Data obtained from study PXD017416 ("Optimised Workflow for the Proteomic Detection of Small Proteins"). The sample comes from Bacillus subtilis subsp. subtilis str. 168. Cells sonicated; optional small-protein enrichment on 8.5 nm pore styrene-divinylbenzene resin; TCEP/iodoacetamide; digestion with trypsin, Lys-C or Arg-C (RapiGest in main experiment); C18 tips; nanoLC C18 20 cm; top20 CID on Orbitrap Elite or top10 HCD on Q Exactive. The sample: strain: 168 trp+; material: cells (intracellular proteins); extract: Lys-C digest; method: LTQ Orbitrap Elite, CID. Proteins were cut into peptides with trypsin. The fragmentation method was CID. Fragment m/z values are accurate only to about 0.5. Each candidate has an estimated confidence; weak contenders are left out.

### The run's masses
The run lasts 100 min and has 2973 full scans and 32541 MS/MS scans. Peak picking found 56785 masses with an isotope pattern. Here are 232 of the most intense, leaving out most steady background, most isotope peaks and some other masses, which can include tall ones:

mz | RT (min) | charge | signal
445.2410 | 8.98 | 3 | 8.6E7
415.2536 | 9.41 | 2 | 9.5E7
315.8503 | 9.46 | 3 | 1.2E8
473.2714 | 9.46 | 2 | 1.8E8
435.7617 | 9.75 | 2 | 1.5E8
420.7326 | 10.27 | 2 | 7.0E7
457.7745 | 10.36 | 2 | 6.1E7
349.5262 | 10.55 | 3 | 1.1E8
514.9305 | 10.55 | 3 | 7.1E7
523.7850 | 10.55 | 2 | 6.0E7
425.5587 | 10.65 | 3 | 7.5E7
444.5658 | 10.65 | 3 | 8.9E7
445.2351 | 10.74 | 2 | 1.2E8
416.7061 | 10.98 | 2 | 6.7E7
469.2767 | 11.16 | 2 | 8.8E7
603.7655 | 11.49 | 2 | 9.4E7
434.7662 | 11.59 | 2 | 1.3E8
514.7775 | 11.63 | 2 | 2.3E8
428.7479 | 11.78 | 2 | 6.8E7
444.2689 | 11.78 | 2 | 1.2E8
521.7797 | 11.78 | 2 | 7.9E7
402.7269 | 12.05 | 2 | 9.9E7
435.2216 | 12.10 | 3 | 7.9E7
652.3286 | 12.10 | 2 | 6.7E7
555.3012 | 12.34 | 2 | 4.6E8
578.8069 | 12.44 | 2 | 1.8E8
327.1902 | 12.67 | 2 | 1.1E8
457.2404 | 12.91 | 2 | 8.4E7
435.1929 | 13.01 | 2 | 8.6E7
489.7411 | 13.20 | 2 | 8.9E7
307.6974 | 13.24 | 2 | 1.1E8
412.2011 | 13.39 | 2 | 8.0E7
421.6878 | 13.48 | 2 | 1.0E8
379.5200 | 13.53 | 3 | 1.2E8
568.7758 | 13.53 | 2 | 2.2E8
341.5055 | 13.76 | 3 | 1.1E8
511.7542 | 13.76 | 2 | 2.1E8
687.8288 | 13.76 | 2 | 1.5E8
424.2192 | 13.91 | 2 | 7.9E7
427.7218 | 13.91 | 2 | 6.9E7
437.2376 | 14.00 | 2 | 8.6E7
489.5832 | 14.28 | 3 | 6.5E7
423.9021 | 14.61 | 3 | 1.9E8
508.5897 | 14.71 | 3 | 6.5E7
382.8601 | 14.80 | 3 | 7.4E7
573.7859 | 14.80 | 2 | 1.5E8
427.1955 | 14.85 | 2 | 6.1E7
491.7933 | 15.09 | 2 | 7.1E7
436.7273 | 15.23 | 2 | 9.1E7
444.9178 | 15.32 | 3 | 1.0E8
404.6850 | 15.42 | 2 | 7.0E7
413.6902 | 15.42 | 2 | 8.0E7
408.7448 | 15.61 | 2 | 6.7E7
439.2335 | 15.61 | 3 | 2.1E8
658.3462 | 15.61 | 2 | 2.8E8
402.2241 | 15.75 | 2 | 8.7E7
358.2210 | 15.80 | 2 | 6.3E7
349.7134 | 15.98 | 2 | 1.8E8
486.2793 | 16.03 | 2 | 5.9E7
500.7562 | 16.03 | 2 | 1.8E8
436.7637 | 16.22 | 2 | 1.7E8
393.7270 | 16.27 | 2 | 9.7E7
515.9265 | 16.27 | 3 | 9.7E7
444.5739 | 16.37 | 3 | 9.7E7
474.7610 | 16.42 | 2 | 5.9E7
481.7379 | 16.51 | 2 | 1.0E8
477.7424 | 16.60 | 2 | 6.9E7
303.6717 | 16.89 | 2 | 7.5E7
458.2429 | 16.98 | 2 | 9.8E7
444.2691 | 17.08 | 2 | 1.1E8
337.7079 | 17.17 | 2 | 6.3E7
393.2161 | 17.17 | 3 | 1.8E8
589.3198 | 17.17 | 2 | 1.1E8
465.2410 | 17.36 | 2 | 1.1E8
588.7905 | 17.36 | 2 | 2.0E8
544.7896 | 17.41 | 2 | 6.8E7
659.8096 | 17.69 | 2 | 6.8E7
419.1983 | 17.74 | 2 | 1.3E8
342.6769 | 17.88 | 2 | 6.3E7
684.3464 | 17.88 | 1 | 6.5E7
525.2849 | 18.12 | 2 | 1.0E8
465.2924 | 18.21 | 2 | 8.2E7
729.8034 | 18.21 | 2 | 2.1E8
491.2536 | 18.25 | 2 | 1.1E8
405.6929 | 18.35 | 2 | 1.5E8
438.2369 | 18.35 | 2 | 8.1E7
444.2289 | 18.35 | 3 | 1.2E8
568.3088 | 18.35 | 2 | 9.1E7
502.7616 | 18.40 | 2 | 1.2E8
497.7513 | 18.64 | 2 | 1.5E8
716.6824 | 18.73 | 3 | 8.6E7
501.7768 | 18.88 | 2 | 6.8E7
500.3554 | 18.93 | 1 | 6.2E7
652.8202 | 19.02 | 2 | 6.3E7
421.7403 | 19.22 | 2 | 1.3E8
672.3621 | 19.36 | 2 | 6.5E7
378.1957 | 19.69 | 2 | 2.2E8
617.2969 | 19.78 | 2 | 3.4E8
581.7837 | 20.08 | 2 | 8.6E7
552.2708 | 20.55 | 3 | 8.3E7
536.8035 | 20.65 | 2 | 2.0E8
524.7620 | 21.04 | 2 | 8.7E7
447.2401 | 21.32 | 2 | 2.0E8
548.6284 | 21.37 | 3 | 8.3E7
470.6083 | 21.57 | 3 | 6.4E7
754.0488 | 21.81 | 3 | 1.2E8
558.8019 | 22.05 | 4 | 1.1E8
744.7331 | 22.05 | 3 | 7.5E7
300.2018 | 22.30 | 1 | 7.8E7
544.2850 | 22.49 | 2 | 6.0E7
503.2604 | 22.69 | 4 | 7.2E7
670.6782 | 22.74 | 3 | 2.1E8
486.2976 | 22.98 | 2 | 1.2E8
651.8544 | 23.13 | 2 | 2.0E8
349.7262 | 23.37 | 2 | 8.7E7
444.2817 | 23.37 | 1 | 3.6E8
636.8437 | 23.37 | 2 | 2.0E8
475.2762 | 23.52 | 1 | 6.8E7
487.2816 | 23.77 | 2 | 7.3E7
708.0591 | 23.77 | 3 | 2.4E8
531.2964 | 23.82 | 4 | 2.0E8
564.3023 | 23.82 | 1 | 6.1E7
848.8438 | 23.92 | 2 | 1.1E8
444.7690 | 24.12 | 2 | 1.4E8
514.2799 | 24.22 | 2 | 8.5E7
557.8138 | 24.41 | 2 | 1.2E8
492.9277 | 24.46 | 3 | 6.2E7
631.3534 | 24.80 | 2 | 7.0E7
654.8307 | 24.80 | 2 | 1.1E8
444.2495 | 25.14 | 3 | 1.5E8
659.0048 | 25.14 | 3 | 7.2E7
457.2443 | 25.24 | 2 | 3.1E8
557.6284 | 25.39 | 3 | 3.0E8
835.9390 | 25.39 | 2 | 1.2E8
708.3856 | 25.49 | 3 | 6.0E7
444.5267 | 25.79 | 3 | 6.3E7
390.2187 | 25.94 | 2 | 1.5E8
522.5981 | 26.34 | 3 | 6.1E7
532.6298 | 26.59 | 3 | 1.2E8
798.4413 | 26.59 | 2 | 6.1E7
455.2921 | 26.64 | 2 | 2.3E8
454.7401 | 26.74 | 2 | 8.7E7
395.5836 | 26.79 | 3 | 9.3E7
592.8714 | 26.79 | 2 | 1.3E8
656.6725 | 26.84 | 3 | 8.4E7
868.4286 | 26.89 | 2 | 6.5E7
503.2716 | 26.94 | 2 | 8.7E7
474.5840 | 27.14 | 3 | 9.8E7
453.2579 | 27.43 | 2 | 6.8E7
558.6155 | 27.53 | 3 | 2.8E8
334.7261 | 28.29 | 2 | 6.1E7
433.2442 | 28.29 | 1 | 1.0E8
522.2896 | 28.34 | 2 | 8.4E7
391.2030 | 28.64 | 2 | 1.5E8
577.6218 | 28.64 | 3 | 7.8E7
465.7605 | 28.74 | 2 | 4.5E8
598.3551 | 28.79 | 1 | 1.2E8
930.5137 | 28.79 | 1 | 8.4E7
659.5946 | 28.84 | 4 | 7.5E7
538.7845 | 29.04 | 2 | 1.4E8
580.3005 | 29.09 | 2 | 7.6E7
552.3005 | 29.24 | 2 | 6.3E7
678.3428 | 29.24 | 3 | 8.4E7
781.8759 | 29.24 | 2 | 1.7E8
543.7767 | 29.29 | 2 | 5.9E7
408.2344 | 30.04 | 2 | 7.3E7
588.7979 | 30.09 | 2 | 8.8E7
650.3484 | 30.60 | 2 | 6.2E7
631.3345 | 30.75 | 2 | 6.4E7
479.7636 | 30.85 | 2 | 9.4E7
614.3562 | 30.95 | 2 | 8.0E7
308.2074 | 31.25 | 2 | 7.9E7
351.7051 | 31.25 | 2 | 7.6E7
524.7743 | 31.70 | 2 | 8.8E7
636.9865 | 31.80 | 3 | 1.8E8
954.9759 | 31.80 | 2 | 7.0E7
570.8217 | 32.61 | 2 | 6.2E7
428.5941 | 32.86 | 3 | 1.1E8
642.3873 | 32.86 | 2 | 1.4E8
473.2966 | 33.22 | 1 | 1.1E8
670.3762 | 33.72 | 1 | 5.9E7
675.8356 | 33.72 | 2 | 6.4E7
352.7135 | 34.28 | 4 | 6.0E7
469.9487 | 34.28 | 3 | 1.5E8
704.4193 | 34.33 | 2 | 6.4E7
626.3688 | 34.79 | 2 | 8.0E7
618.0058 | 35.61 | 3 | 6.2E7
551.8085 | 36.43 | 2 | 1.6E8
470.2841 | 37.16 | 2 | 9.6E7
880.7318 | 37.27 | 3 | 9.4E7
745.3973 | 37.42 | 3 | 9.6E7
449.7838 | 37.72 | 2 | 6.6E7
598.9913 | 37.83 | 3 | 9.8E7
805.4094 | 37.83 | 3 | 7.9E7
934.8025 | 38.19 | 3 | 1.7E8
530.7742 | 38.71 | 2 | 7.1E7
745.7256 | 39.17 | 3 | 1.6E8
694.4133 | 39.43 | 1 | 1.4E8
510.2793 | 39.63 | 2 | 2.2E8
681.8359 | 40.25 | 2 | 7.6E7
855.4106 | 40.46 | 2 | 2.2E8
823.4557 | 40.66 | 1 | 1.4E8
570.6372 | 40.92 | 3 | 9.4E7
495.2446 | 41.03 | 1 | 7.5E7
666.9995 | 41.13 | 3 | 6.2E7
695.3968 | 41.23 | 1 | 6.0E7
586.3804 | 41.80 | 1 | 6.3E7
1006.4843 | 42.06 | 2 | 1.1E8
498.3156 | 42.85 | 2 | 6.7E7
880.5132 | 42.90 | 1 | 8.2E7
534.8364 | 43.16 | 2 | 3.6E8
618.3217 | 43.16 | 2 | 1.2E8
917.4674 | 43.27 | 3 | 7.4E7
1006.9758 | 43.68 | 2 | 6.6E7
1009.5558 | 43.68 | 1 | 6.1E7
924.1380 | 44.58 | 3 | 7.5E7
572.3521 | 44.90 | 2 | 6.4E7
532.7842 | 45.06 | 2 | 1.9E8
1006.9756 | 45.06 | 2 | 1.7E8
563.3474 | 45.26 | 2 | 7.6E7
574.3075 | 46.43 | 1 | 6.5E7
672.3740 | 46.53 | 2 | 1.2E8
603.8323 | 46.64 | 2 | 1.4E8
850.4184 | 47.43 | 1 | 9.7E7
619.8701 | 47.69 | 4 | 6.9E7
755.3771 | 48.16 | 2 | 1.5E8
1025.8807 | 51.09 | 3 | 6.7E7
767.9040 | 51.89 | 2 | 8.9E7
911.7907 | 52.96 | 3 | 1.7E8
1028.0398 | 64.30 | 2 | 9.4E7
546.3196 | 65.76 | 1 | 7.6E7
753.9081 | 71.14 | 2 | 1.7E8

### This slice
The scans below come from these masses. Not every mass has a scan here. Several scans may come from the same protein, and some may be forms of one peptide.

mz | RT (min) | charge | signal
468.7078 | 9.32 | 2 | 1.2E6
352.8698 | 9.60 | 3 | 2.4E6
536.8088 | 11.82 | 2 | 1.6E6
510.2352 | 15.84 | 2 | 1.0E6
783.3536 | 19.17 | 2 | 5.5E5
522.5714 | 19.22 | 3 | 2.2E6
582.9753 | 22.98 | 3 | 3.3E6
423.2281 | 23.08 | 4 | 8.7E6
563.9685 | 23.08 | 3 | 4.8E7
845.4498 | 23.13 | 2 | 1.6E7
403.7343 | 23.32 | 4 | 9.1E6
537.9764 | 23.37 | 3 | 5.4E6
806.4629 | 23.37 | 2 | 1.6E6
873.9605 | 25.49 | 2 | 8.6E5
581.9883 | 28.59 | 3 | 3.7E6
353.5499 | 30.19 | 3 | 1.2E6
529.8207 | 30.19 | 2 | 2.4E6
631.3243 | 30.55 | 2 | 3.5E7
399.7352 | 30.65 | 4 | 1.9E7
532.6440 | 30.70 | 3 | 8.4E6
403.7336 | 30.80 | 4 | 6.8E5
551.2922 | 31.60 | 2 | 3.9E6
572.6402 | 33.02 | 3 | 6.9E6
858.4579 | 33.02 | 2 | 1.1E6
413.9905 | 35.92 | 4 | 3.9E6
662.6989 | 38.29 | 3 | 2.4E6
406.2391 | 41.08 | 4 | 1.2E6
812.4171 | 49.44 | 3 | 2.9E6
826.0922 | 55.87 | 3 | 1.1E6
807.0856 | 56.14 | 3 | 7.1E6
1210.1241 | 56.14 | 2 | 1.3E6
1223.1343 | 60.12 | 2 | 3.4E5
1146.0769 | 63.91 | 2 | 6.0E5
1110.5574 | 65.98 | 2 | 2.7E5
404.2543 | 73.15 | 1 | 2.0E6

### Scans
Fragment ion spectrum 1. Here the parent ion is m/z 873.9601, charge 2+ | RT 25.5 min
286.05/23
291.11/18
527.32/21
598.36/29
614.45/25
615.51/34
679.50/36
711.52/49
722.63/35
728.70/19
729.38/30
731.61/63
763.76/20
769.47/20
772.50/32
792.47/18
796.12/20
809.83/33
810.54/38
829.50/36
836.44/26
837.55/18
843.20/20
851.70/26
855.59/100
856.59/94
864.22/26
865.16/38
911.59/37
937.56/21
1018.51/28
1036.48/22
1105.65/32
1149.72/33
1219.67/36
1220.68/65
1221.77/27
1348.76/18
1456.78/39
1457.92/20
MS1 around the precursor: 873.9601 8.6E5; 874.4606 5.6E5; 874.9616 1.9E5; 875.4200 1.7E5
What each peak is: 286.05 (b(2)); 291.11 (y(3)); 527.32 (y(5)); 598.36 (y(6)); 614.45 (a(5)); 679.50 (b(12) 2+); 711.52 (y(7)); 731.61 (y(14) 2+); 772.50 (b(14) 2+); 796.12 (y(15) 2+); 810.54 (y(8)); 836.44 (b(7)); 865.16 (parent-H2O 2+); 911.59 (y(9)); 937.56 (b(8)); 1018.51 (b(9)-H2O); 1036.48 (b(9)); 1105.65 (y(11)); 1149.72 (b(10)); 1219.67 (y(12)); 1220.68 (b(11)); 1221.77 (b(11) isotope); 1348.76 (y(13)); 1456.78 (b(13)); 1457.92 (b(13) isotope)
Best match: [Carbamidomethyl]-VELENGHTVLAHVSGK (prob. 0.80) / VE[Carbamidomethyl]LENGHTVLAHVSGK (prob. 0.05)
The peaks do not settle the modification site.

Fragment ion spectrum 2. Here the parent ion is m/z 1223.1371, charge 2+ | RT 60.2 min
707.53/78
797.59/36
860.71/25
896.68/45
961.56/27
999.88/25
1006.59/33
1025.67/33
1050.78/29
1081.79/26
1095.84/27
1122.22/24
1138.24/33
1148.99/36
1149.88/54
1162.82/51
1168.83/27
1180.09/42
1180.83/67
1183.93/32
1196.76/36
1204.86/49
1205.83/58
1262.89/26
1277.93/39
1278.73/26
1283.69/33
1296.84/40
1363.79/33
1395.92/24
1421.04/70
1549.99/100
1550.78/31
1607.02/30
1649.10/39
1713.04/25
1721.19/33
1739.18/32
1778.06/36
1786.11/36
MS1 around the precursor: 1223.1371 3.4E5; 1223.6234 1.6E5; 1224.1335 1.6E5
What each peak is: 707.53 (y(6)); 797.59 (b(7)); 896.68 (b(8)); 1025.67 (b(9)); 1050.78 (y(9)); 1149.88 (y(10)); 1262.89 (y(11)); 1296.84 (b(12)); 1363.79 (y(12)); 1395.92 (b(13)); 1421.04 (y(13)); 1549.99 (y(14)); 1649.10 (y(15)); 1739.18 (b(16)); 1778.06 (y(16))
Best match: [Delta:H(2)C(2)]-AKDDVIEVEGTIVETLPNAMFK (prob. 0.30)

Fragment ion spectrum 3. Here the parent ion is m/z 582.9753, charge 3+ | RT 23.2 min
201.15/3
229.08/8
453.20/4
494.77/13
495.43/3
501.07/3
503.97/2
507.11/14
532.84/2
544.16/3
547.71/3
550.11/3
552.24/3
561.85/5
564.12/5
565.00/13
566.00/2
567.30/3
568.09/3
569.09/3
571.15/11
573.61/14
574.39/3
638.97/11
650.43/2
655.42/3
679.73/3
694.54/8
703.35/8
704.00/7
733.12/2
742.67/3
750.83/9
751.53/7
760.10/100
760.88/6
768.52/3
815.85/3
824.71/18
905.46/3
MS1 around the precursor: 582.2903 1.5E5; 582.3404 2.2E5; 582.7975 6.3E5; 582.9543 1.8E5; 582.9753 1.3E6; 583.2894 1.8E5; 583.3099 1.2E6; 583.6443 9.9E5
What each peak is: 201.15 (a(2)); 229.08 (b(2)); 507.11 (y(14) 3+); 638.97 (y(12) 2+); 655.42 (y(6)); 694.54 (y(13)-H2O 2+); 703.35 (y(13) 2+); 750.83 (y(14)-H2O 2+); 760.10 (y(14) 2+); 768.52 (y(7)); 824.71 (y(15) 2+)
Best match: VELENGHTVLAH[Carbamidomethyl]VSGK (prob. 0.35)

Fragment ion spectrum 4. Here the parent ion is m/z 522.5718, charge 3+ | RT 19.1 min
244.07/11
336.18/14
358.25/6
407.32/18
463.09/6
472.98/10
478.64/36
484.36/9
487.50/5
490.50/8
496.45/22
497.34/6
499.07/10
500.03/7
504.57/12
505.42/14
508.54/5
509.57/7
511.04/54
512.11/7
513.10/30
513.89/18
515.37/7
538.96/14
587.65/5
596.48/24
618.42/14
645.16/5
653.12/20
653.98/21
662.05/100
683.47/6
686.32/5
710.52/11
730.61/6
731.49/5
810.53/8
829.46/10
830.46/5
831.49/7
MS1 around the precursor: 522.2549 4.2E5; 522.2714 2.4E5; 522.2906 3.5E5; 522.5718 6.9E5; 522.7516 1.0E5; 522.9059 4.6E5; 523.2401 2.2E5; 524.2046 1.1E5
What each peak is: 244.07 (b(2)); 358.25 (b(3)-NH3); 484.36 (y(12) 3+); 496.45 (b(8) 2+); 538.96 (y(9) 2+); 596.48 (y(10) 2+); 618.42 (b(10) 2+); 653.98 (b(11) 2+); 662.05 (y(11) 2+); 710.52 (b(12) 2+)
Best match: DQMDHLNHEDALK (prob. 0.99)

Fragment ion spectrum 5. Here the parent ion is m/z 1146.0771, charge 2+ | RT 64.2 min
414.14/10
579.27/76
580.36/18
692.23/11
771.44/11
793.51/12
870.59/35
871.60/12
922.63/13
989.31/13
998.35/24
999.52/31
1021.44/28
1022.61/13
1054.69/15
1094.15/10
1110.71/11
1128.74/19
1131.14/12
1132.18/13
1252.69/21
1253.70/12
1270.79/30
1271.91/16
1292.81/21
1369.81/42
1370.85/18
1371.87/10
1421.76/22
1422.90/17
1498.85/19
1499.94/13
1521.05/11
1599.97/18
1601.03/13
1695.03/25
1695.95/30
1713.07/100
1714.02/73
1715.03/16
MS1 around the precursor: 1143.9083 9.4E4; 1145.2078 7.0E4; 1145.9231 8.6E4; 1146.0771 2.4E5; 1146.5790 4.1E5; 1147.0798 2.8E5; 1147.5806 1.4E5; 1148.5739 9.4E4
What each peak is: 579.27 (y(5)); 580.36 (y(5) isotope); 692.23 (y(6)); 771.44 (b(7)); 793.51 (y(7)); 870.59 (b(8)); 871.60 (b(8) isotope); 922.63 (y(8)); 998.35 (b(19) 2+); 999.52 (b(9)); 1021.44 (y(9)); 1022.61 (y(9) isotope); 1110.71 (y(20) 2+); 1252.69 (b(12)-H2O); 1270.79 (b(12)); 1271.91 (b(12) isotope); 1292.81 (y(12)); 1369.81 (b(13)); 1370.85 (b(13) isotope); 1421.76 (y(13)); 1422.90 (y(13) isotope); 1498.85 (b(14)); 1499.94 (b(14) isotope); 1521.05 (y(14)); 1599.97 (b(15)); 1601.03 (b(15) isotope); 1695.03 (b(16)-H2O); 1695.95 (b(16)-NH3); 1713.07 (b(16)); 1714.02 (b(16) isotope)
Best match: AKDDVIEVEGTIVETLPNAMF (prob. 0.99)

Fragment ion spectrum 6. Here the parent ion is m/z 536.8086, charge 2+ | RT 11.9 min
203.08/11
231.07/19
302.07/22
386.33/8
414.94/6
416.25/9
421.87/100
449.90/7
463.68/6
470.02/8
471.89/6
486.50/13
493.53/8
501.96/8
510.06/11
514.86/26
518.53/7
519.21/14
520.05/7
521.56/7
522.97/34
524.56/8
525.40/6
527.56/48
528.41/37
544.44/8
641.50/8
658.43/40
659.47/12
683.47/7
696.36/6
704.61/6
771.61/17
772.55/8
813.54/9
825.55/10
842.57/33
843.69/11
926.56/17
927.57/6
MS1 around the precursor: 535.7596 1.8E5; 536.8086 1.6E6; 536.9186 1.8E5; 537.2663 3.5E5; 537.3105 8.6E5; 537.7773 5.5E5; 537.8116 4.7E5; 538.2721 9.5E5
What each peak is: 203.08 (a(2)); 231.07 (b(2)); 302.07 (b(3)); 386.33 (y(6) 2+); 416.25 (y(3)); 421.87 (y(7) 2+); 486.50 (y(8) 2+); 527.56 (parent-H2O 2+); 544.44 (y(4)); 641.50 (y(5)-NH3); 658.43 (y(5)); 659.47 (y(5) isotope); 771.61 (y(6)); 772.55 (y(6) isotope); 813.54 (b(7)); 825.55 (y(7)-NH3); 842.57 (y(7)); 843.69 (y(7) isotope); 926.56 (b(8)); 927.57 (b(8) isotope)
Best match: TEALNQRIK (prob. 0.99)

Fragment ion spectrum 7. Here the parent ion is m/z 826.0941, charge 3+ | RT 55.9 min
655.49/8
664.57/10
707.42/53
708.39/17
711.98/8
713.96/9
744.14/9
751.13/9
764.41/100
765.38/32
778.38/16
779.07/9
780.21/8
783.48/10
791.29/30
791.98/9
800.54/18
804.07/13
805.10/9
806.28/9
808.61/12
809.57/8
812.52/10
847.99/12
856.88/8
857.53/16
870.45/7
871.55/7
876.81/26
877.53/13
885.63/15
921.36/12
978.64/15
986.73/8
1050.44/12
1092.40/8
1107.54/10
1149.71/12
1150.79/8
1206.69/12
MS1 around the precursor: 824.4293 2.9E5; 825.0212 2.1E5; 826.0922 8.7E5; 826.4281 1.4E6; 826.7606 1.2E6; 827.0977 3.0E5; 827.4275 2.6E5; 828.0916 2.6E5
What each peak is: 764.41 (y(6)); 765.38 (y(6) isotope); 800.54 (b(15) 2+); 804.07 (y(14) 2+); 847.99 (b(16)-H2O 2+); 870.45 (b(8)); 877.53 (y(7)); 978.64 (y(8)); 1092.40 (b(20) 2+); 1107.54 (y(9)); 1206.69 (y(10))
Best match: AKDDVIEVEGTIVETLPNAM[Carbamidomethyl]FK (prob. 0.15) / AKDDVIEVE[Carbamidomethyl]GTIVETLPNAMFK (prob. 0.10)
The peaks do not settle the modification site.

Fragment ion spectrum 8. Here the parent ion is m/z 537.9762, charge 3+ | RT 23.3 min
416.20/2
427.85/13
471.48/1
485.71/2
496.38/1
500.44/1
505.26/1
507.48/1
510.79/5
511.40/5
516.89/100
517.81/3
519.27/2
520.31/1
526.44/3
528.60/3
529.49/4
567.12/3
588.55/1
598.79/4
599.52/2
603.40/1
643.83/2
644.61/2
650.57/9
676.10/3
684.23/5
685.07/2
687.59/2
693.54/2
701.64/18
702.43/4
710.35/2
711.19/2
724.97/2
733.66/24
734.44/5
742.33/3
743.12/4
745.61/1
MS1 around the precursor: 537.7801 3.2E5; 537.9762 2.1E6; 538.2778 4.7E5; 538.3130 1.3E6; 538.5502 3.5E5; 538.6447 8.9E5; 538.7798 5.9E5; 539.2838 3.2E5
What each peak is: 676.10 (b(11) 2+); 701.64 (b(5)); 733.66 (b(12) 2+)
Best match: IRM[Oxidation]HFIRILPGDK (prob. 0.95)

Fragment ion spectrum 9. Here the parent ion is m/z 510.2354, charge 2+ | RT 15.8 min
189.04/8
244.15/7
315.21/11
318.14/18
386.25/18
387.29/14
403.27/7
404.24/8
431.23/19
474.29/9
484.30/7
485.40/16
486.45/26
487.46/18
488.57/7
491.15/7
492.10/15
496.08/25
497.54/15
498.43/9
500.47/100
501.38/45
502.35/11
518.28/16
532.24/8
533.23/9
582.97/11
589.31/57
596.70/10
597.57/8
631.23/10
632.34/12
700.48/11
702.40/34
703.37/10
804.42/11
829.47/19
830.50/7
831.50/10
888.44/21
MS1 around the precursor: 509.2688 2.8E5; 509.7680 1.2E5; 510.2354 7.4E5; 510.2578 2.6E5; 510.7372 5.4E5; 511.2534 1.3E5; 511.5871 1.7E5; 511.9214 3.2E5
What each peak is: 189.04 (b(2)); 244.15 (y(2)); 318.14 (b(3)); 386.25 (y(3)-H2O); 403.27 (a(4)); 404.24 (y(3)); 431.23 (b(4)); 474.29 (a(5)); 484.30 (b(5)-H2O); 518.28 (y(4)); 589.31 (y(5)); 702.40 (y(6)); 703.37 (y(6) isotope); 831.50 (y(7)); 888.44 (y(8))
Best match: MGELANC[Carbamidomethyl]PK (prob. 0.99)

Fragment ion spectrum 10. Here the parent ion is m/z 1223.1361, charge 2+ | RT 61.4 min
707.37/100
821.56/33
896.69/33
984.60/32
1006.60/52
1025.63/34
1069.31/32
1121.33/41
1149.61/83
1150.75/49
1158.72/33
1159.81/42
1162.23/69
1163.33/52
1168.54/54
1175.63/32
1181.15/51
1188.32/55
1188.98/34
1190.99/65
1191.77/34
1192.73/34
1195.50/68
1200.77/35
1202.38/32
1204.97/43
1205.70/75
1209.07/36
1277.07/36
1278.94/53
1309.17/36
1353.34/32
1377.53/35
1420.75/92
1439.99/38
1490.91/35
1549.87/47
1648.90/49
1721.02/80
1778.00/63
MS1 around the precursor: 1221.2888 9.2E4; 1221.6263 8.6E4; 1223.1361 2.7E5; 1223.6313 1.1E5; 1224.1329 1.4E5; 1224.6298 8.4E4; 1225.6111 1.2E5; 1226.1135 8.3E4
What each peak is: 707.37 (y(6)); 1025.63 (b(9)); 1149.61 (y(10)); 1150.75 (y(10) isotope); 1420.75 (y(13)); 1549.87 (y(14)); 1648.90 (y(15)); 1778.00 (y(16))
Best match: [Delta:H(2)C(2)]-AKDDVIEVEGTIVETLPNAMFK (prob. 0.30)

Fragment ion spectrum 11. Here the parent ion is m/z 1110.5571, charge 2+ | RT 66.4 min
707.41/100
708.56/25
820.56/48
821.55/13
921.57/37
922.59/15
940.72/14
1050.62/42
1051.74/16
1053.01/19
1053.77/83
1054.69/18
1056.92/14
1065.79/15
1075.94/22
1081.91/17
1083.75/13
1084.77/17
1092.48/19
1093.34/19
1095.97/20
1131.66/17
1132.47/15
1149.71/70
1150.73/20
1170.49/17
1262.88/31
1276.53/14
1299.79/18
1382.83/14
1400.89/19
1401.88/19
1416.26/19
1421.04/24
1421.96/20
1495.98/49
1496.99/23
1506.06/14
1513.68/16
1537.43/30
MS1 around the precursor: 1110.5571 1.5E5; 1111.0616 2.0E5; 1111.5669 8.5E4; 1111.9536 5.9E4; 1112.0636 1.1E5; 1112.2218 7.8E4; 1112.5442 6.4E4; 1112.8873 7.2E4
What each peak is: 707.41 (y(6)); 708.56 (y(6) isotope); 820.56 (y(7)); 821.55 (y(7) isotope); 921.57 (y(8)); 922.59 (y(8) isotope); 1050.62 (y(9)); 1051.74 (y(9) isotope); 1131.66 (y(10)-H2O); 1132.47 (y(10)-H2O isotope); 1149.71 (y(10)); 1150.73 (y(10) isotope); 1262.88 (y(11)); 1299.79 (b(12)); 1382.83 (b(13)-H2O); 1400.89 (b(13)); 1401.88 (b(13) isotope)
Best match: DDVIEVEGTIVETLPNAMFK (prob. 0.90)

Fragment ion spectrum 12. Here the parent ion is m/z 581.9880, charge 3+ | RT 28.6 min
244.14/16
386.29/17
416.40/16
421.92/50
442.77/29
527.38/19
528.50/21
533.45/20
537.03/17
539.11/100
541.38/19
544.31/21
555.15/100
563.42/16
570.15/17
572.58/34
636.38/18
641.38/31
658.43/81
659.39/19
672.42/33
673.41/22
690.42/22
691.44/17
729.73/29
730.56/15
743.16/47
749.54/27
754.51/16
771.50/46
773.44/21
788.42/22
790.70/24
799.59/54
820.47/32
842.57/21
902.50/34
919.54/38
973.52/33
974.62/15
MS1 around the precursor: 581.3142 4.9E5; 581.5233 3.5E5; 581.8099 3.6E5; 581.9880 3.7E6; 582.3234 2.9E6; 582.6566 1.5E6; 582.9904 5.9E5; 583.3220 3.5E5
Relative to scan 6, the neutral mass is about 671.34 Da heavier. Shared peaks include that scan's y(3), y(5), y(6), y(6) 2+, y(7) and y(7) 2+. Moved by the same mass: scan 6's b(2) to 902.50 (b(8) here), b(3) to 973.52 (b(9) here).
What each peak is: 386.29 (y(6) 2+); 416.40 (y(3)); 421.92 (y(7) 2+); 442.77 (b(8)-H2O 2+); 527.38 (y(4)-NH3); 537.03 (y(9) 2+); 539.11 (y(14) 3+); 541.38 (b(5)); 641.38 (y(5)-NH3); 658.43 (y(5)); 659.39 (y(5) isotope); 672.42 (b(6)); 743.16 (b(13) 2+); 754.51 (y(6)-NH3); 771.50 (y(6)); 773.44 (b(7)); 790.70 (b(14)-H2O 2+); 799.59 (b(14) 2+); 842.57 (y(7)); 902.50 (b(8)); 973.52 (b(9)); 974.62 (b(9) isotope)
Best match: ERLAAMTEALNQRIK (prob. 0.99)

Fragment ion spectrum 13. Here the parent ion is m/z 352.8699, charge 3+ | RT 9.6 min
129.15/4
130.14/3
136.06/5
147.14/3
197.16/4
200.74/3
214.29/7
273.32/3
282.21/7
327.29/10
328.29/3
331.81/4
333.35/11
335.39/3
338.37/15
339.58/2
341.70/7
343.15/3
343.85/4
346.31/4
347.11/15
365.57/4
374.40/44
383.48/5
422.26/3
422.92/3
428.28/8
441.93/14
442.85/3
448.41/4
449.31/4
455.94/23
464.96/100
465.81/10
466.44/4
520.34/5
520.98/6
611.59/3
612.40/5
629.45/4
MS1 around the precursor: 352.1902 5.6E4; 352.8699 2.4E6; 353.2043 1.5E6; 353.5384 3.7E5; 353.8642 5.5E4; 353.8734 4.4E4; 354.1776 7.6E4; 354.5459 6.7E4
What each peak is: 129.15 (y(1)-H2O); 136.06 (Y immonium); 147.14 (y(1)); 197.16 (b(2)-NH3); 214.29 (b(2)); 327.29 (b(3)); 347.11 (parent-H2O 3+); 374.40 (b(6) 2+); 422.26 (y(6) 2+); 428.28 (b(4)); 449.31 (y(3)-NH3); 455.94 (b(7) 2+); 466.44 (y(3)); 629.45 (y(4))
Best match: GRITYRYK (prob. 0.99)

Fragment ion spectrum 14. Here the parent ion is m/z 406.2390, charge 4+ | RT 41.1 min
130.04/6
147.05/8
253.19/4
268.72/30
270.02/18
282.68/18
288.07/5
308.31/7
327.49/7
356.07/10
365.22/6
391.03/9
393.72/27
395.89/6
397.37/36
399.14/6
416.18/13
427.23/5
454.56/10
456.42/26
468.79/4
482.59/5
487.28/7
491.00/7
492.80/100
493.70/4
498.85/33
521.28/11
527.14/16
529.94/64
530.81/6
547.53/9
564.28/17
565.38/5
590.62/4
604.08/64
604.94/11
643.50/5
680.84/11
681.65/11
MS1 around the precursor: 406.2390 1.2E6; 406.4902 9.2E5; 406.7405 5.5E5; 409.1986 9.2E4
What each peak is: 130.04 (y(1)-NH3); 147.05 (y(1)); 282.68 (b(4) 2+); 356.07 (b(5) 2+); 416.18 (y(4)); 427.23 (b(3)); 454.56 (b(11) 3+); 456.42 (y(8) 2+); 491.00 (b(7) 2+); 492.80 (b(12) 3+); 529.94 (y(9) 2+); 547.53 (b(8) 2+); 564.28 (b(4)); 565.38 (b(4) isotope); 604.08 (b(9) 2+); 643.50 (b(10)-H2O 2+); 680.84 (b(11) 2+)
Best match: [Delta:H(2)C(2)]-IRMHFIRILPGDK (prob. 0.65)

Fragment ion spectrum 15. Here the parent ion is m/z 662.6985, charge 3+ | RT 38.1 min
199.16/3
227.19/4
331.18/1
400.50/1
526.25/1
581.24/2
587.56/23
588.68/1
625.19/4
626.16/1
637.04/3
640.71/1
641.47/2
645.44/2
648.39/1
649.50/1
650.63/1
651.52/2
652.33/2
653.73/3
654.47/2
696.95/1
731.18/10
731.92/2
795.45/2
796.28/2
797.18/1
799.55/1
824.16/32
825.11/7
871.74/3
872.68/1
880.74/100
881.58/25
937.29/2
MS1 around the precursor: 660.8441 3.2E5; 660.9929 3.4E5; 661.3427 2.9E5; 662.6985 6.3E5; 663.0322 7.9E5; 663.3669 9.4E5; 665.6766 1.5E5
What each peak is: 199.16 (a(2)); 227.19 (b(2)); 587.56 (y(16) 3+); 625.19 (y(17) 3+); 731.18 (y(13) 2+); 824.16 (y(15) 2+); 880.74 (y(16) 2+); 937.29 (y(17) 2+)
Best match: LIIGEPLHQADFAHLPSK (prob. 0.99)

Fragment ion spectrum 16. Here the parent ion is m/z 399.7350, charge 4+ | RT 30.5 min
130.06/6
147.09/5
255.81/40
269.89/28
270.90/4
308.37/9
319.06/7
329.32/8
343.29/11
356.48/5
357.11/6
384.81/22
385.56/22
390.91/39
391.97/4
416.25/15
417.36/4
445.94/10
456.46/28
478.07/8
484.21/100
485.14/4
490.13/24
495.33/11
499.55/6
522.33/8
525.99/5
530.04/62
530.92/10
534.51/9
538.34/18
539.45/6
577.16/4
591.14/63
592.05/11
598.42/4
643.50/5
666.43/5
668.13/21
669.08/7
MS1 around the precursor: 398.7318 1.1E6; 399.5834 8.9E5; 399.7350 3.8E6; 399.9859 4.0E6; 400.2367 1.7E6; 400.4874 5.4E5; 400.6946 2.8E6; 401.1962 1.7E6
What each peak is: 130.06 (y(1)-NH3); 147.09 (y(1)); 319.06 (y(3)); 343.29 (b(5) 2+); 390.91 (b(6)-H2O 2+ or y(7)-H2O 2+); 416.25 (y(4)); 417.36 (y(4) isotope); 445.94 (b(11) 3+); 456.46 (y(8) 2+); 484.21 (b(12) 3+); 530.04 (y(9) 2+); 534.51 (b(8) 2+); 538.34 (b(4)); 539.45 (b(4) isotope); 591.14 (b(9) 2+); 598.42 (y(10) 2+); 668.13 (b(11) 2+)
Best match: IRMHFIRILPGDK (prob. 0.99)

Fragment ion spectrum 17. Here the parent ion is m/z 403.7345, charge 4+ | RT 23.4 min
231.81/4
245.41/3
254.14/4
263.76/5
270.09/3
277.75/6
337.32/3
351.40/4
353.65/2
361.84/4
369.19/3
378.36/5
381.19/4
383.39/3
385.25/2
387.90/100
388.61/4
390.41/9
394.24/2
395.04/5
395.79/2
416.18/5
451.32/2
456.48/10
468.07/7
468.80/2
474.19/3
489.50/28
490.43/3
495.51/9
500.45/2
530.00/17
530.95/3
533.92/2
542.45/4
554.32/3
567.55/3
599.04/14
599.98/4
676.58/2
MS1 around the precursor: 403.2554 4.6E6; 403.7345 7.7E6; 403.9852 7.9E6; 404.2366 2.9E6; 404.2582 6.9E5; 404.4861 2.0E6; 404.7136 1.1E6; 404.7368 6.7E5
Relative to scan 16, the neutral mass is about 16.00 Da heavier. Shared peaks include scan 16's y(4), y(8) 2+ and y(9) 2+. Moved by the same mass, divided by the ion's charge: scan 16's b(4) to 554.32, b(9) 2+ to 599.04, b(12) 3+ to 489.50.
What each peak is: 270.09 (b(2)); 416.18 (y(4)); 456.48 (y(8) 2+); 489.50 (b(12) 3+); 530.00 (y(9) 2+); 554.32 (b(4)); 599.04 (b(9) 2+)
Best match: IRM[Oxidation]HFIRILPGDK (prob. 0.98)

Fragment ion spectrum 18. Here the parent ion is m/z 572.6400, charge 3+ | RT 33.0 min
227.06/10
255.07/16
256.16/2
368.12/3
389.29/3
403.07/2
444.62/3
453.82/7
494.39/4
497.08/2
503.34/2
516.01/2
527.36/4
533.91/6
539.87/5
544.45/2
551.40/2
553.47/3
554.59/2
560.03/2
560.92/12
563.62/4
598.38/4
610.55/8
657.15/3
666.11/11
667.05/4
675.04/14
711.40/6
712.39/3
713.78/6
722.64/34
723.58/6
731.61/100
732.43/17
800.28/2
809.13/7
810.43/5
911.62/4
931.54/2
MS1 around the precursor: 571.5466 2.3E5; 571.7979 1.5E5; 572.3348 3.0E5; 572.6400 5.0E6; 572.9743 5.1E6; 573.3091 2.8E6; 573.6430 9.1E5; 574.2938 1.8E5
What each peak is: 227.06 (a(2)); 255.07 (b(2)); 368.12 (b(3)); 453.82 (b(8) 2+); 497.08 (b(4)); 527.36 (y(5)); 553.47 (y(11) 2+); 560.03 (b(10) 2+); 598.38 (y(6)); 610.55 (y(12) 2+); 666.11 (y(13)-H2O 2+); 675.04 (y(13) 2+); 711.40 (y(7)); 712.39 (y(7) isotope); 722.64 (y(14)-H2O 2+); 731.61 (y(14) 2+); 810.43 (y(8)); 911.62 (y(9))
Best match: [Delta:H(2)C(2)]-VELENGHTVLAHVSGK (prob. 0.60)

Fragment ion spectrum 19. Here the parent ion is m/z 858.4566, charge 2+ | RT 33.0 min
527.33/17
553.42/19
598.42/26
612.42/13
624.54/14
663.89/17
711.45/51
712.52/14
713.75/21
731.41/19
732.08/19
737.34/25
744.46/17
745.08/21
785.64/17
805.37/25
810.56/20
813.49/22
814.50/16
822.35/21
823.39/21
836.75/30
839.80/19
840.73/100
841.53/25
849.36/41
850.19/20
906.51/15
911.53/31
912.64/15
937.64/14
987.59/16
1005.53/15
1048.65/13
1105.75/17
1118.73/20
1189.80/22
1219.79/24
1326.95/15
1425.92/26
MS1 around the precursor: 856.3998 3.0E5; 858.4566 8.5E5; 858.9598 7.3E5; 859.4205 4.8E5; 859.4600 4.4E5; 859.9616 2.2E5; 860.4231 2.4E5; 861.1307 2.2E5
What each peak is: 527.33 (y(5)); 553.42 (y(11) 2+); 598.42 (y(6)); 711.45 (y(7)); 712.52 (y(7) isotope); 731.41 (y(14) 2+); 785.64 (b(15) 2+); 805.37 (b(7)); 810.56 (y(8)); 849.36 (parent-H2O 2+); 906.51 (b(8)); 911.53 (y(9)); 912.64 (y(9) isotope); 987.59 (b(9)-H2O); 1005.53 (b(9)); 1048.65 (y(10)); 1105.75 (y(11)); 1118.73 (b(10)); 1189.80 (b(11)); 1219.79 (y(12)); 1326.95 (b(12)); 1425.92 (b(13))
Best match: [Delta:H(2)C(2)]-VELENGHTVLAHVSGK (prob. 0.85)

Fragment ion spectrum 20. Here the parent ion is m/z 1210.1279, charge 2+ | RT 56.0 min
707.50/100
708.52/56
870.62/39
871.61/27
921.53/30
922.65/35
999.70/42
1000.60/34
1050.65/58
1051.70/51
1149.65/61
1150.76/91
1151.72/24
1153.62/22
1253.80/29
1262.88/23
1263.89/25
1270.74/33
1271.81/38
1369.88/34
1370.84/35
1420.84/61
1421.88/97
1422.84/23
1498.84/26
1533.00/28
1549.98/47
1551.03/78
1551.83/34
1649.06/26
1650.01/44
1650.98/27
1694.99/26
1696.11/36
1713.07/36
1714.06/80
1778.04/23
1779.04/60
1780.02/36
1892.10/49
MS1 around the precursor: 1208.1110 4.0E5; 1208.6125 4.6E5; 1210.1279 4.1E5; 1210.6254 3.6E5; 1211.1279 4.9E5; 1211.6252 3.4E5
Relative to scan 5, the neutral mass is about 128.10 Da heavier. The peaks in common include that scan's b(8), b(9), b(12), b(13), b(14) and b(16). Shifted by that mass: that scan's y(5) to 707.50 (y(6) here), y(7) to 921.53 (y(8) here), y(8) to 1050.65 (y(9) here), y(9) to 1149.65 (y(10) here), y(12) to 1420.84 (y(13) here).
What each peak is: 707.50 (y(6)); 708.52 (y(6) isotope); 870.62 (b(8)); 871.61 (b(8) isotope); 921.53 (y(8)); 999.70 (b(9)); 1000.60 (b(9) isotope); 1050.65 (y(9)); 1149.65 (y(10)); 1253.80 (b(12)-NH3); 1262.88 (y(11)); 1270.74 (b(12)); 1369.88 (b(13)); 1370.84 (b(13) isotope); 1420.84 (y(13)); 1498.84 (b(14)); 1533.00 (y(14)-NH3); 1549.98 (y(14)); 1649.06 (y(15)); 1694.99 (b(16)-H2O); 1713.07 (b(16)); 1778.04 (y(16))
Best match: AKDDVIEVEGTIVETLPNAMFK (prob. 0.90)

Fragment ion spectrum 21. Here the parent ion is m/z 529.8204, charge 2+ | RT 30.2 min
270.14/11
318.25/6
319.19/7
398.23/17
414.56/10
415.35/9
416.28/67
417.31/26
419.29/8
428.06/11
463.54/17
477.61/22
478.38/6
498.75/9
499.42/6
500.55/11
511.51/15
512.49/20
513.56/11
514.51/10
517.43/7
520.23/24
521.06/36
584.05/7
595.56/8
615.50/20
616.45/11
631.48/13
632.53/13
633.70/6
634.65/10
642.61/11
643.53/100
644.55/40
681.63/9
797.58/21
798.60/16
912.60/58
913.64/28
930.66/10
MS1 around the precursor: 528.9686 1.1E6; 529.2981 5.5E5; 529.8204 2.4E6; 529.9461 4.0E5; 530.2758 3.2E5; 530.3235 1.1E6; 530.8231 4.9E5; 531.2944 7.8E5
What each peak is: 319.19 (y(3)); 398.23 (y(4)-H2O); 416.28 (y(4)); 417.31 (b(3)); 512.49 (b(4)-H2O); 521.06 (parent-H2O 2+); 615.50 (a(5)); 643.53 (b(5)); 644.55 (b(5) isotope); 797.58 (b(7)); 798.60 (y(7)); 912.60 (b(8)); 913.64 (b(8) isotope)
Best match: FIRILPGDK (prob. 0.99)

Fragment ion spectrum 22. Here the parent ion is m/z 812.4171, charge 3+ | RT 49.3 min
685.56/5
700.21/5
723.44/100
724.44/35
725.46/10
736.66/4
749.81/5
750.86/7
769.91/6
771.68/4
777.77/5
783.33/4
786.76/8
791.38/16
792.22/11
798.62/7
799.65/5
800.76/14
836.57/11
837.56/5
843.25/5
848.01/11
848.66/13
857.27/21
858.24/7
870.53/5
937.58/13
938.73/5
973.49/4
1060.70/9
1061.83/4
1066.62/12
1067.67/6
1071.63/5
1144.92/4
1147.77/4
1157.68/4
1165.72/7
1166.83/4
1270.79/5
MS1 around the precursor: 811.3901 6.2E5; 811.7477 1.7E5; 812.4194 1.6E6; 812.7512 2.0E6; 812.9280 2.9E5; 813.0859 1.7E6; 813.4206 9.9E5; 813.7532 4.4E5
Compared with scan 20, this peptide measures about 15.99 Da heavier. Shared peaks include that scan's b(8) and b(12). Moved by the same mass: scan 20's y(6) to 723.44, y(8) to 937.58, y(9) to 1066.62, y(10) to 1165.72.
What each peak is: 685.56 (b(13) 2+); 723.44 (y(6)); 724.44 (y(6) isotope); 800.76 (b(15) 2+); 836.57 (y(7)); 837.56 (y(7) isotope); 848.01 (b(16)-H2O 2+); 857.27 (b(16) 2+); 870.53 (b(8)); 937.58 (y(8)); 938.73 (y(8) isotope); 1066.62 (y(9)); 1067.67 (y(9) isotope); 1071.63 (b(20) 2+); 1157.68 (b(11)); 1165.72 (y(10)); 1166.83 (y(10) isotope); 1270.79 (b(12))
Best match: AKDDVIEVEGTIVETLPNAM[Oxidation]FK (prob. 0.99)

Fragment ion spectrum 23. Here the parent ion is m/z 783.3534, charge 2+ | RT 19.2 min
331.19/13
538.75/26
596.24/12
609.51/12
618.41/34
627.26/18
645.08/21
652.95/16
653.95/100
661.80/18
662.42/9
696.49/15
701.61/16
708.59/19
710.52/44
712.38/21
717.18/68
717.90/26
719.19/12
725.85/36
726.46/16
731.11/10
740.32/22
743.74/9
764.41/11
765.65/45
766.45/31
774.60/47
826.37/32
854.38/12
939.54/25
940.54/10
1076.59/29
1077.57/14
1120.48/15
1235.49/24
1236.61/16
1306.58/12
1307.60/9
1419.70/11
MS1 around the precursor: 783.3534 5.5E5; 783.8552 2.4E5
The same neutral mass as scan 4, at another charge and at about the same time. Recurring here: that scan's b(10) 2+, b(11) 2+, b(12) 2+, y(9) 2+, y(10) 2+ and y(11) 2+.
What each peak is: 331.19 (y(3)); 538.75 (y(9) 2+); 596.24 (y(10) 2+); 618.41 (b(10) 2+); 627.26 (b(5)); 652.95 (y(11)-H2O 2+); 653.95 (b(11) 2+); 661.80 (y(11) 2+); 710.52 (b(12) 2+); 712.38 (y(6)); 725.85 (y(12) 2+); 740.32 (b(6)); 774.60 (parent-H2O 2+); 826.37 (y(7)); 854.38 (b(7)); 939.54 (y(8)); 940.54 (y(8) isotope); 1076.59 (y(9)); 1077.57 (y(9) isotope); 1120.48 (b(9)); 1235.49 (b(10)); 1236.61 (b(10) isotope); 1306.58 (b(11)); 1307.60 (b(11) isotope); 1419.70 (b(12))
Best match: DQMDHLNHEDALK (prob. 0.99)

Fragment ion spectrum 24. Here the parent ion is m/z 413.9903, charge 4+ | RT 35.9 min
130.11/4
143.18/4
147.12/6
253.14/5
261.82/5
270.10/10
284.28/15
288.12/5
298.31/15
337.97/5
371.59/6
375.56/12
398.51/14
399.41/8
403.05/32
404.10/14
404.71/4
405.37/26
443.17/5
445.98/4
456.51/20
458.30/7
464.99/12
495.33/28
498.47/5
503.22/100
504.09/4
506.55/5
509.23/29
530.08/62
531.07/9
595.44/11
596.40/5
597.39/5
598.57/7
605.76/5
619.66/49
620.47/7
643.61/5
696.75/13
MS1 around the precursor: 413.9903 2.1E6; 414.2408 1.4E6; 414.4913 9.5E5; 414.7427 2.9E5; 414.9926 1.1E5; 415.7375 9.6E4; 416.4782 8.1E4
What each peak is: 130.11 (y(1)-NH3); 147.12 (y(1)); 253.14 (b(2)-NH3); 270.10 (b(2)); 298.31 (b(4) 2+); 456.51 (y(8) 2+); 464.99 (b(11) 3+); 503.22 (b(12) 3+); 506.55 (b(7) 2+); 530.08 (y(9) 2+); 595.44 (b(4)); 596.40 (b(4) isotope); 619.66 (b(9) 2+); 696.75 (b(11) 2+)
Best match: IRMH[Carbamidomethyl]FIRILPGDK (prob. 0.35) / IRM[Carbamidomethyl]HFIRILPGDK (prob. 0.25) / [Carbamidomethyl]-IRMHFIRILPGDK (prob. 0.15)
The peaks do not settle the modification site.

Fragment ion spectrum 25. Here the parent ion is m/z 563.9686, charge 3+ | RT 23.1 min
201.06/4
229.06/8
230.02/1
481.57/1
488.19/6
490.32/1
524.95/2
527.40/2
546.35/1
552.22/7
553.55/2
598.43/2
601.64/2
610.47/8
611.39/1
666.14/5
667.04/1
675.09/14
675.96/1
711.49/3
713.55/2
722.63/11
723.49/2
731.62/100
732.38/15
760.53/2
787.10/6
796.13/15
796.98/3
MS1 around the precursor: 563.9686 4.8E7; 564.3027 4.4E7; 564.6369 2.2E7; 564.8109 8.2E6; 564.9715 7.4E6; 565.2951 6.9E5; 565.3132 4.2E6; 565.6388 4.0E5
Compared with scan 19, this peptide measures about 26.01 Da lighter. Shared peaks include scan 19's y(6), y(7), y(11) 2+ and y(14) 2+.
What each peak is: 201.06 (a(2)); 229.06 (b(2)); 488.19 (y(14) 3+); 553.55 (y(11) 2+); 598.43 (y(6)); 610.47 (y(12) 2+); 666.14 (y(13)-H2O 2+); 675.09 (y(13) 2+); 711.49 (y(7)); 722.63 (y(14)-H2O 2+); 731.62 (y(14) 2+); 787.10 (y(15)-H2O 2+); 796.13 (y(15) 2+)
Best match: VELENGHTVLAHVSGK (prob. 0.99)

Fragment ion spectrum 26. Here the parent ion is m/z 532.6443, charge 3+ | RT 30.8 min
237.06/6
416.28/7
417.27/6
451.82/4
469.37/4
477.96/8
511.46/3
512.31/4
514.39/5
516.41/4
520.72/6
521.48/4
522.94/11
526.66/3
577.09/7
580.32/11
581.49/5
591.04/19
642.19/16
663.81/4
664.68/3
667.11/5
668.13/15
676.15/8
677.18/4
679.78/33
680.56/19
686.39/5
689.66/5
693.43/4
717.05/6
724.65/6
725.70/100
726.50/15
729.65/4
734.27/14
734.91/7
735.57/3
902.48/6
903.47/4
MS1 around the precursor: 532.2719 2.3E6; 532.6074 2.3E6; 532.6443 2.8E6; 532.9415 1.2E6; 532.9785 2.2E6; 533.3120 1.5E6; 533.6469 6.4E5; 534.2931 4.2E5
Same neutral mass as scan 16, at another charge and at about the same time. Shared peaks include scan 16's b(9) 2+, b(11) 2+ and y(4).
What each peak is: 416.28 (y(4)); 512.31 (y(5)-NH3); 591.04 (b(9) 2+); 642.19 (y(6)); 663.81 (y(11) 2+); 668.13 (b(11) 2+); 725.70 (b(12) 2+)
Best match: IRMHFIRILPGDK (prob. 0.90)

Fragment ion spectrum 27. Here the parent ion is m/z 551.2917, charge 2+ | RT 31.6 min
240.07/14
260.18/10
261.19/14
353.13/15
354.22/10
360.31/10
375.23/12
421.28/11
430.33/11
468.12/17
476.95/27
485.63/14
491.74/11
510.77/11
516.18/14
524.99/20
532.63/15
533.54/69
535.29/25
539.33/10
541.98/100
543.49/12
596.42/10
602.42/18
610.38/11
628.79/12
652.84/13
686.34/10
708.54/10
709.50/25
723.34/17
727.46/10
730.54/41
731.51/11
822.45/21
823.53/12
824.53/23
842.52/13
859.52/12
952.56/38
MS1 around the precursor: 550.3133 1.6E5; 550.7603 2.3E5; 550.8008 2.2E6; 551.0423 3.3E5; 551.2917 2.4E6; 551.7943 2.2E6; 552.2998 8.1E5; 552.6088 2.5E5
What each peak is: 260.18 (y(2)); 375.23 (y(3)); 430.33 (y(7) 2+); 541.98 (parent-H2O 2+); 596.42 (b(5)-H2O); 709.50 (b(6)-H2O); 727.46 (b(6)); 730.54 (y(6)); 731.51 (y(6) isotope); 824.53 (b(7)-H2O); 842.52 (b(7)); 859.52 (y(7)); 952.56 (b(8)-H2O)
Best match: ELENKLDQL (prob. 0.98)

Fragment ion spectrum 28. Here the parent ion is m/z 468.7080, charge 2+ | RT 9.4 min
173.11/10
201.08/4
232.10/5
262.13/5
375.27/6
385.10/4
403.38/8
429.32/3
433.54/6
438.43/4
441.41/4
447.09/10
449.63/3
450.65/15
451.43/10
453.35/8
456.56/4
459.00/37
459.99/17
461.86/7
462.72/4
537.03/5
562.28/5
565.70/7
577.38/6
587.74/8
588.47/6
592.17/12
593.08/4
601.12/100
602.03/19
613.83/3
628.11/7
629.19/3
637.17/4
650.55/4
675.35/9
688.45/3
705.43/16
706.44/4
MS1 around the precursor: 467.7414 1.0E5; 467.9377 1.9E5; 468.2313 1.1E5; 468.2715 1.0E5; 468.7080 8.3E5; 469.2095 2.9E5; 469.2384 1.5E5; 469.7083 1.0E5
What each peak is: 232.10 (b(2)); 262.13 (y(2)); 375.27 (y(3)); 447.09 (b(4)); 562.28 (b(5)); 577.38 (y(5)); 675.35 (b(6)); 688.45 (y(6)-NH3); 705.43 (y(6)); 706.44 (y(6) isotope)
Best match: AC[Carbamidomethyl]QSDIKD (prob. 0.99)

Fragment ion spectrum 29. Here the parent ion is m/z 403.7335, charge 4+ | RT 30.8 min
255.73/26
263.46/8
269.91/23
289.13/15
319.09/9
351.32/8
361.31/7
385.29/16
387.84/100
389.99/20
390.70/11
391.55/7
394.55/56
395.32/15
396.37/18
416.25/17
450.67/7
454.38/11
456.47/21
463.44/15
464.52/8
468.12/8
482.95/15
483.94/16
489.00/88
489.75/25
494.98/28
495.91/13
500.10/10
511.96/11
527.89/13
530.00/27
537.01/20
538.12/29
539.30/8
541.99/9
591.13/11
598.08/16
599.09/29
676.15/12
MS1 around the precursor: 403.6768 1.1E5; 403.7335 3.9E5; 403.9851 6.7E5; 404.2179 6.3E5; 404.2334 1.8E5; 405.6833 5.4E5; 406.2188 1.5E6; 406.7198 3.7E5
The same precursor as scan 17, but 7 min later. Recurring here: scan 17's b(9) 2+, y(4), y(8) 2+ and y(9) 2+.
What each peak is: 319.09 (y(3)); 351.32 (b(5) 2+); 416.25 (y(4)); 456.47 (y(8) 2+); 530.00 (y(9) 2+); 599.09 (b(9) 2+); 676.15 (b(11) 2+)
Best match: IRM[Oxidation]HFIRILPGDK (prob. 0.99)

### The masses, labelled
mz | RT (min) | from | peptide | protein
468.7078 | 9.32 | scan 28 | AC[Carbamidomethyl]QSDIKD | yvyF
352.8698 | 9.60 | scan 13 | GRITYRYK | infA
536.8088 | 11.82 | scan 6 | TEALNQRIK | plsC
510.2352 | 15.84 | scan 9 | MGELANC[Carbamidomethyl]PK | yvyF
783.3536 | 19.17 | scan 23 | DQMDHLNHEDALK | yvyF
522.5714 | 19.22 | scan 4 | DQMDHLNHEDALK | yvyF
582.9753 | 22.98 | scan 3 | VELENGHTVLAH[Carbamidomethyl]VSGK (only a guess) | infA, if the peptide is right
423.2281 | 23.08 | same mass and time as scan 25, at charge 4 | VELENGHTVLAHVSGK | infA
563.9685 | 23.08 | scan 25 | VELENGHTVLAHVSGK | infA
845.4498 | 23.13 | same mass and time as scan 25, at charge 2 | VELENGHTVLAHVSGK | infA
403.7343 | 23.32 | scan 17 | IRM[Oxidation]HFIRILPGDK | infA
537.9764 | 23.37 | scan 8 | IRM[Oxidation]HFIRILPGDK | infA
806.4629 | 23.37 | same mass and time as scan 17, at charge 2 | IRM[Oxidation]HFIRILPGDK | infA
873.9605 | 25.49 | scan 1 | [Carbamidomethyl]-VELENGHTVLAHVSGK (site uncertain) | infA
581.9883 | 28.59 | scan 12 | ERLAAMTEALNQRIK | plsC
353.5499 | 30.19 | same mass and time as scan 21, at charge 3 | FIRILPGDK | infA
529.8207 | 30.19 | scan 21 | FIRILPGDK | infA
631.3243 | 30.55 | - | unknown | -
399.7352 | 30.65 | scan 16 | IRMHFIRILPGDK | infA
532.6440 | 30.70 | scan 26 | IRMHFIRILPGDK | infA
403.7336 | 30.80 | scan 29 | IRM[Oxidation]HFIRILPGDK | infA
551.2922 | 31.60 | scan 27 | ELENKLDQL | plsC
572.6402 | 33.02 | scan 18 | [Delta:H(2)C(2)]-VELENGHTVLAHVSGK (uncertain) | infA, if the peptide is right
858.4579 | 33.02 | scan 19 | [Delta:H(2)C(2)]-VELENGHTVLAHVSGK | infA
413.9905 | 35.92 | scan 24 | IRMH[Carbamidomethyl]FIRILPGDK (only a guess) | infA, if the peptide is right
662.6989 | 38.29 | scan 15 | LIIGEPLHQADFAHLPSK | plsC
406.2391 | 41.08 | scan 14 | [Delta:H(2)C(2)]-IRMHFIRILPGDK (uncertain) | infA, if the peptide is right
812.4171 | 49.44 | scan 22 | AKDDVIEVEGTIVETLPNAM[Oxidation]FK | infA
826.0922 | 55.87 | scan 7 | AKDDVIEVEGTIVETLPNAM[Carbamidomethyl]FK (only a guess) | infA, if the peptide is right
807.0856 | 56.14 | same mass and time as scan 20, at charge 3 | AKDDVIEVEGTIVETLPNAMFK | infA
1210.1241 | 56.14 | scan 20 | AKDDVIEVEGTIVETLPNAMFK | infA
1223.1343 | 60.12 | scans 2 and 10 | [Delta:H(2)C(2)]-AKDDVIEVEGTIVETLPNAMFK (only a guess) | infA, if the peptide is right
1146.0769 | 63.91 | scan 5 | AKDDVIEVEGTIVETLPNAMF | infA
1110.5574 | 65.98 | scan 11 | DDVIEVEGTIVETLPNAMFK | infA
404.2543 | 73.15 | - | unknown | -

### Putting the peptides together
- Scans 1, 5, 8, 11, 13, 16, 17, 19, 20, 21, 22, 25, 26 and 29: 7 peptides of Translation initiation factor IF-1 (infA, P20458). These scans cover residues 2-52 and 65-72 of its 72 residues. Scans 2, 3, 7, 10, 14, 18 and 24 may belong here too.
- Scans 4, 9, 23 and 28: 3 peptides of Uncharacterized protein YvyF (yvyF, P39807). These scans cover residues 1-9 and 101-120 of its 139 residues.
- Scans 6, 12, 15 and 27: 4 peptides of 1-acyl-sn-glycerol-3-phosphate acyltransferase (plsC, O07584). These scans cover residues 158-199 of its 199 residues.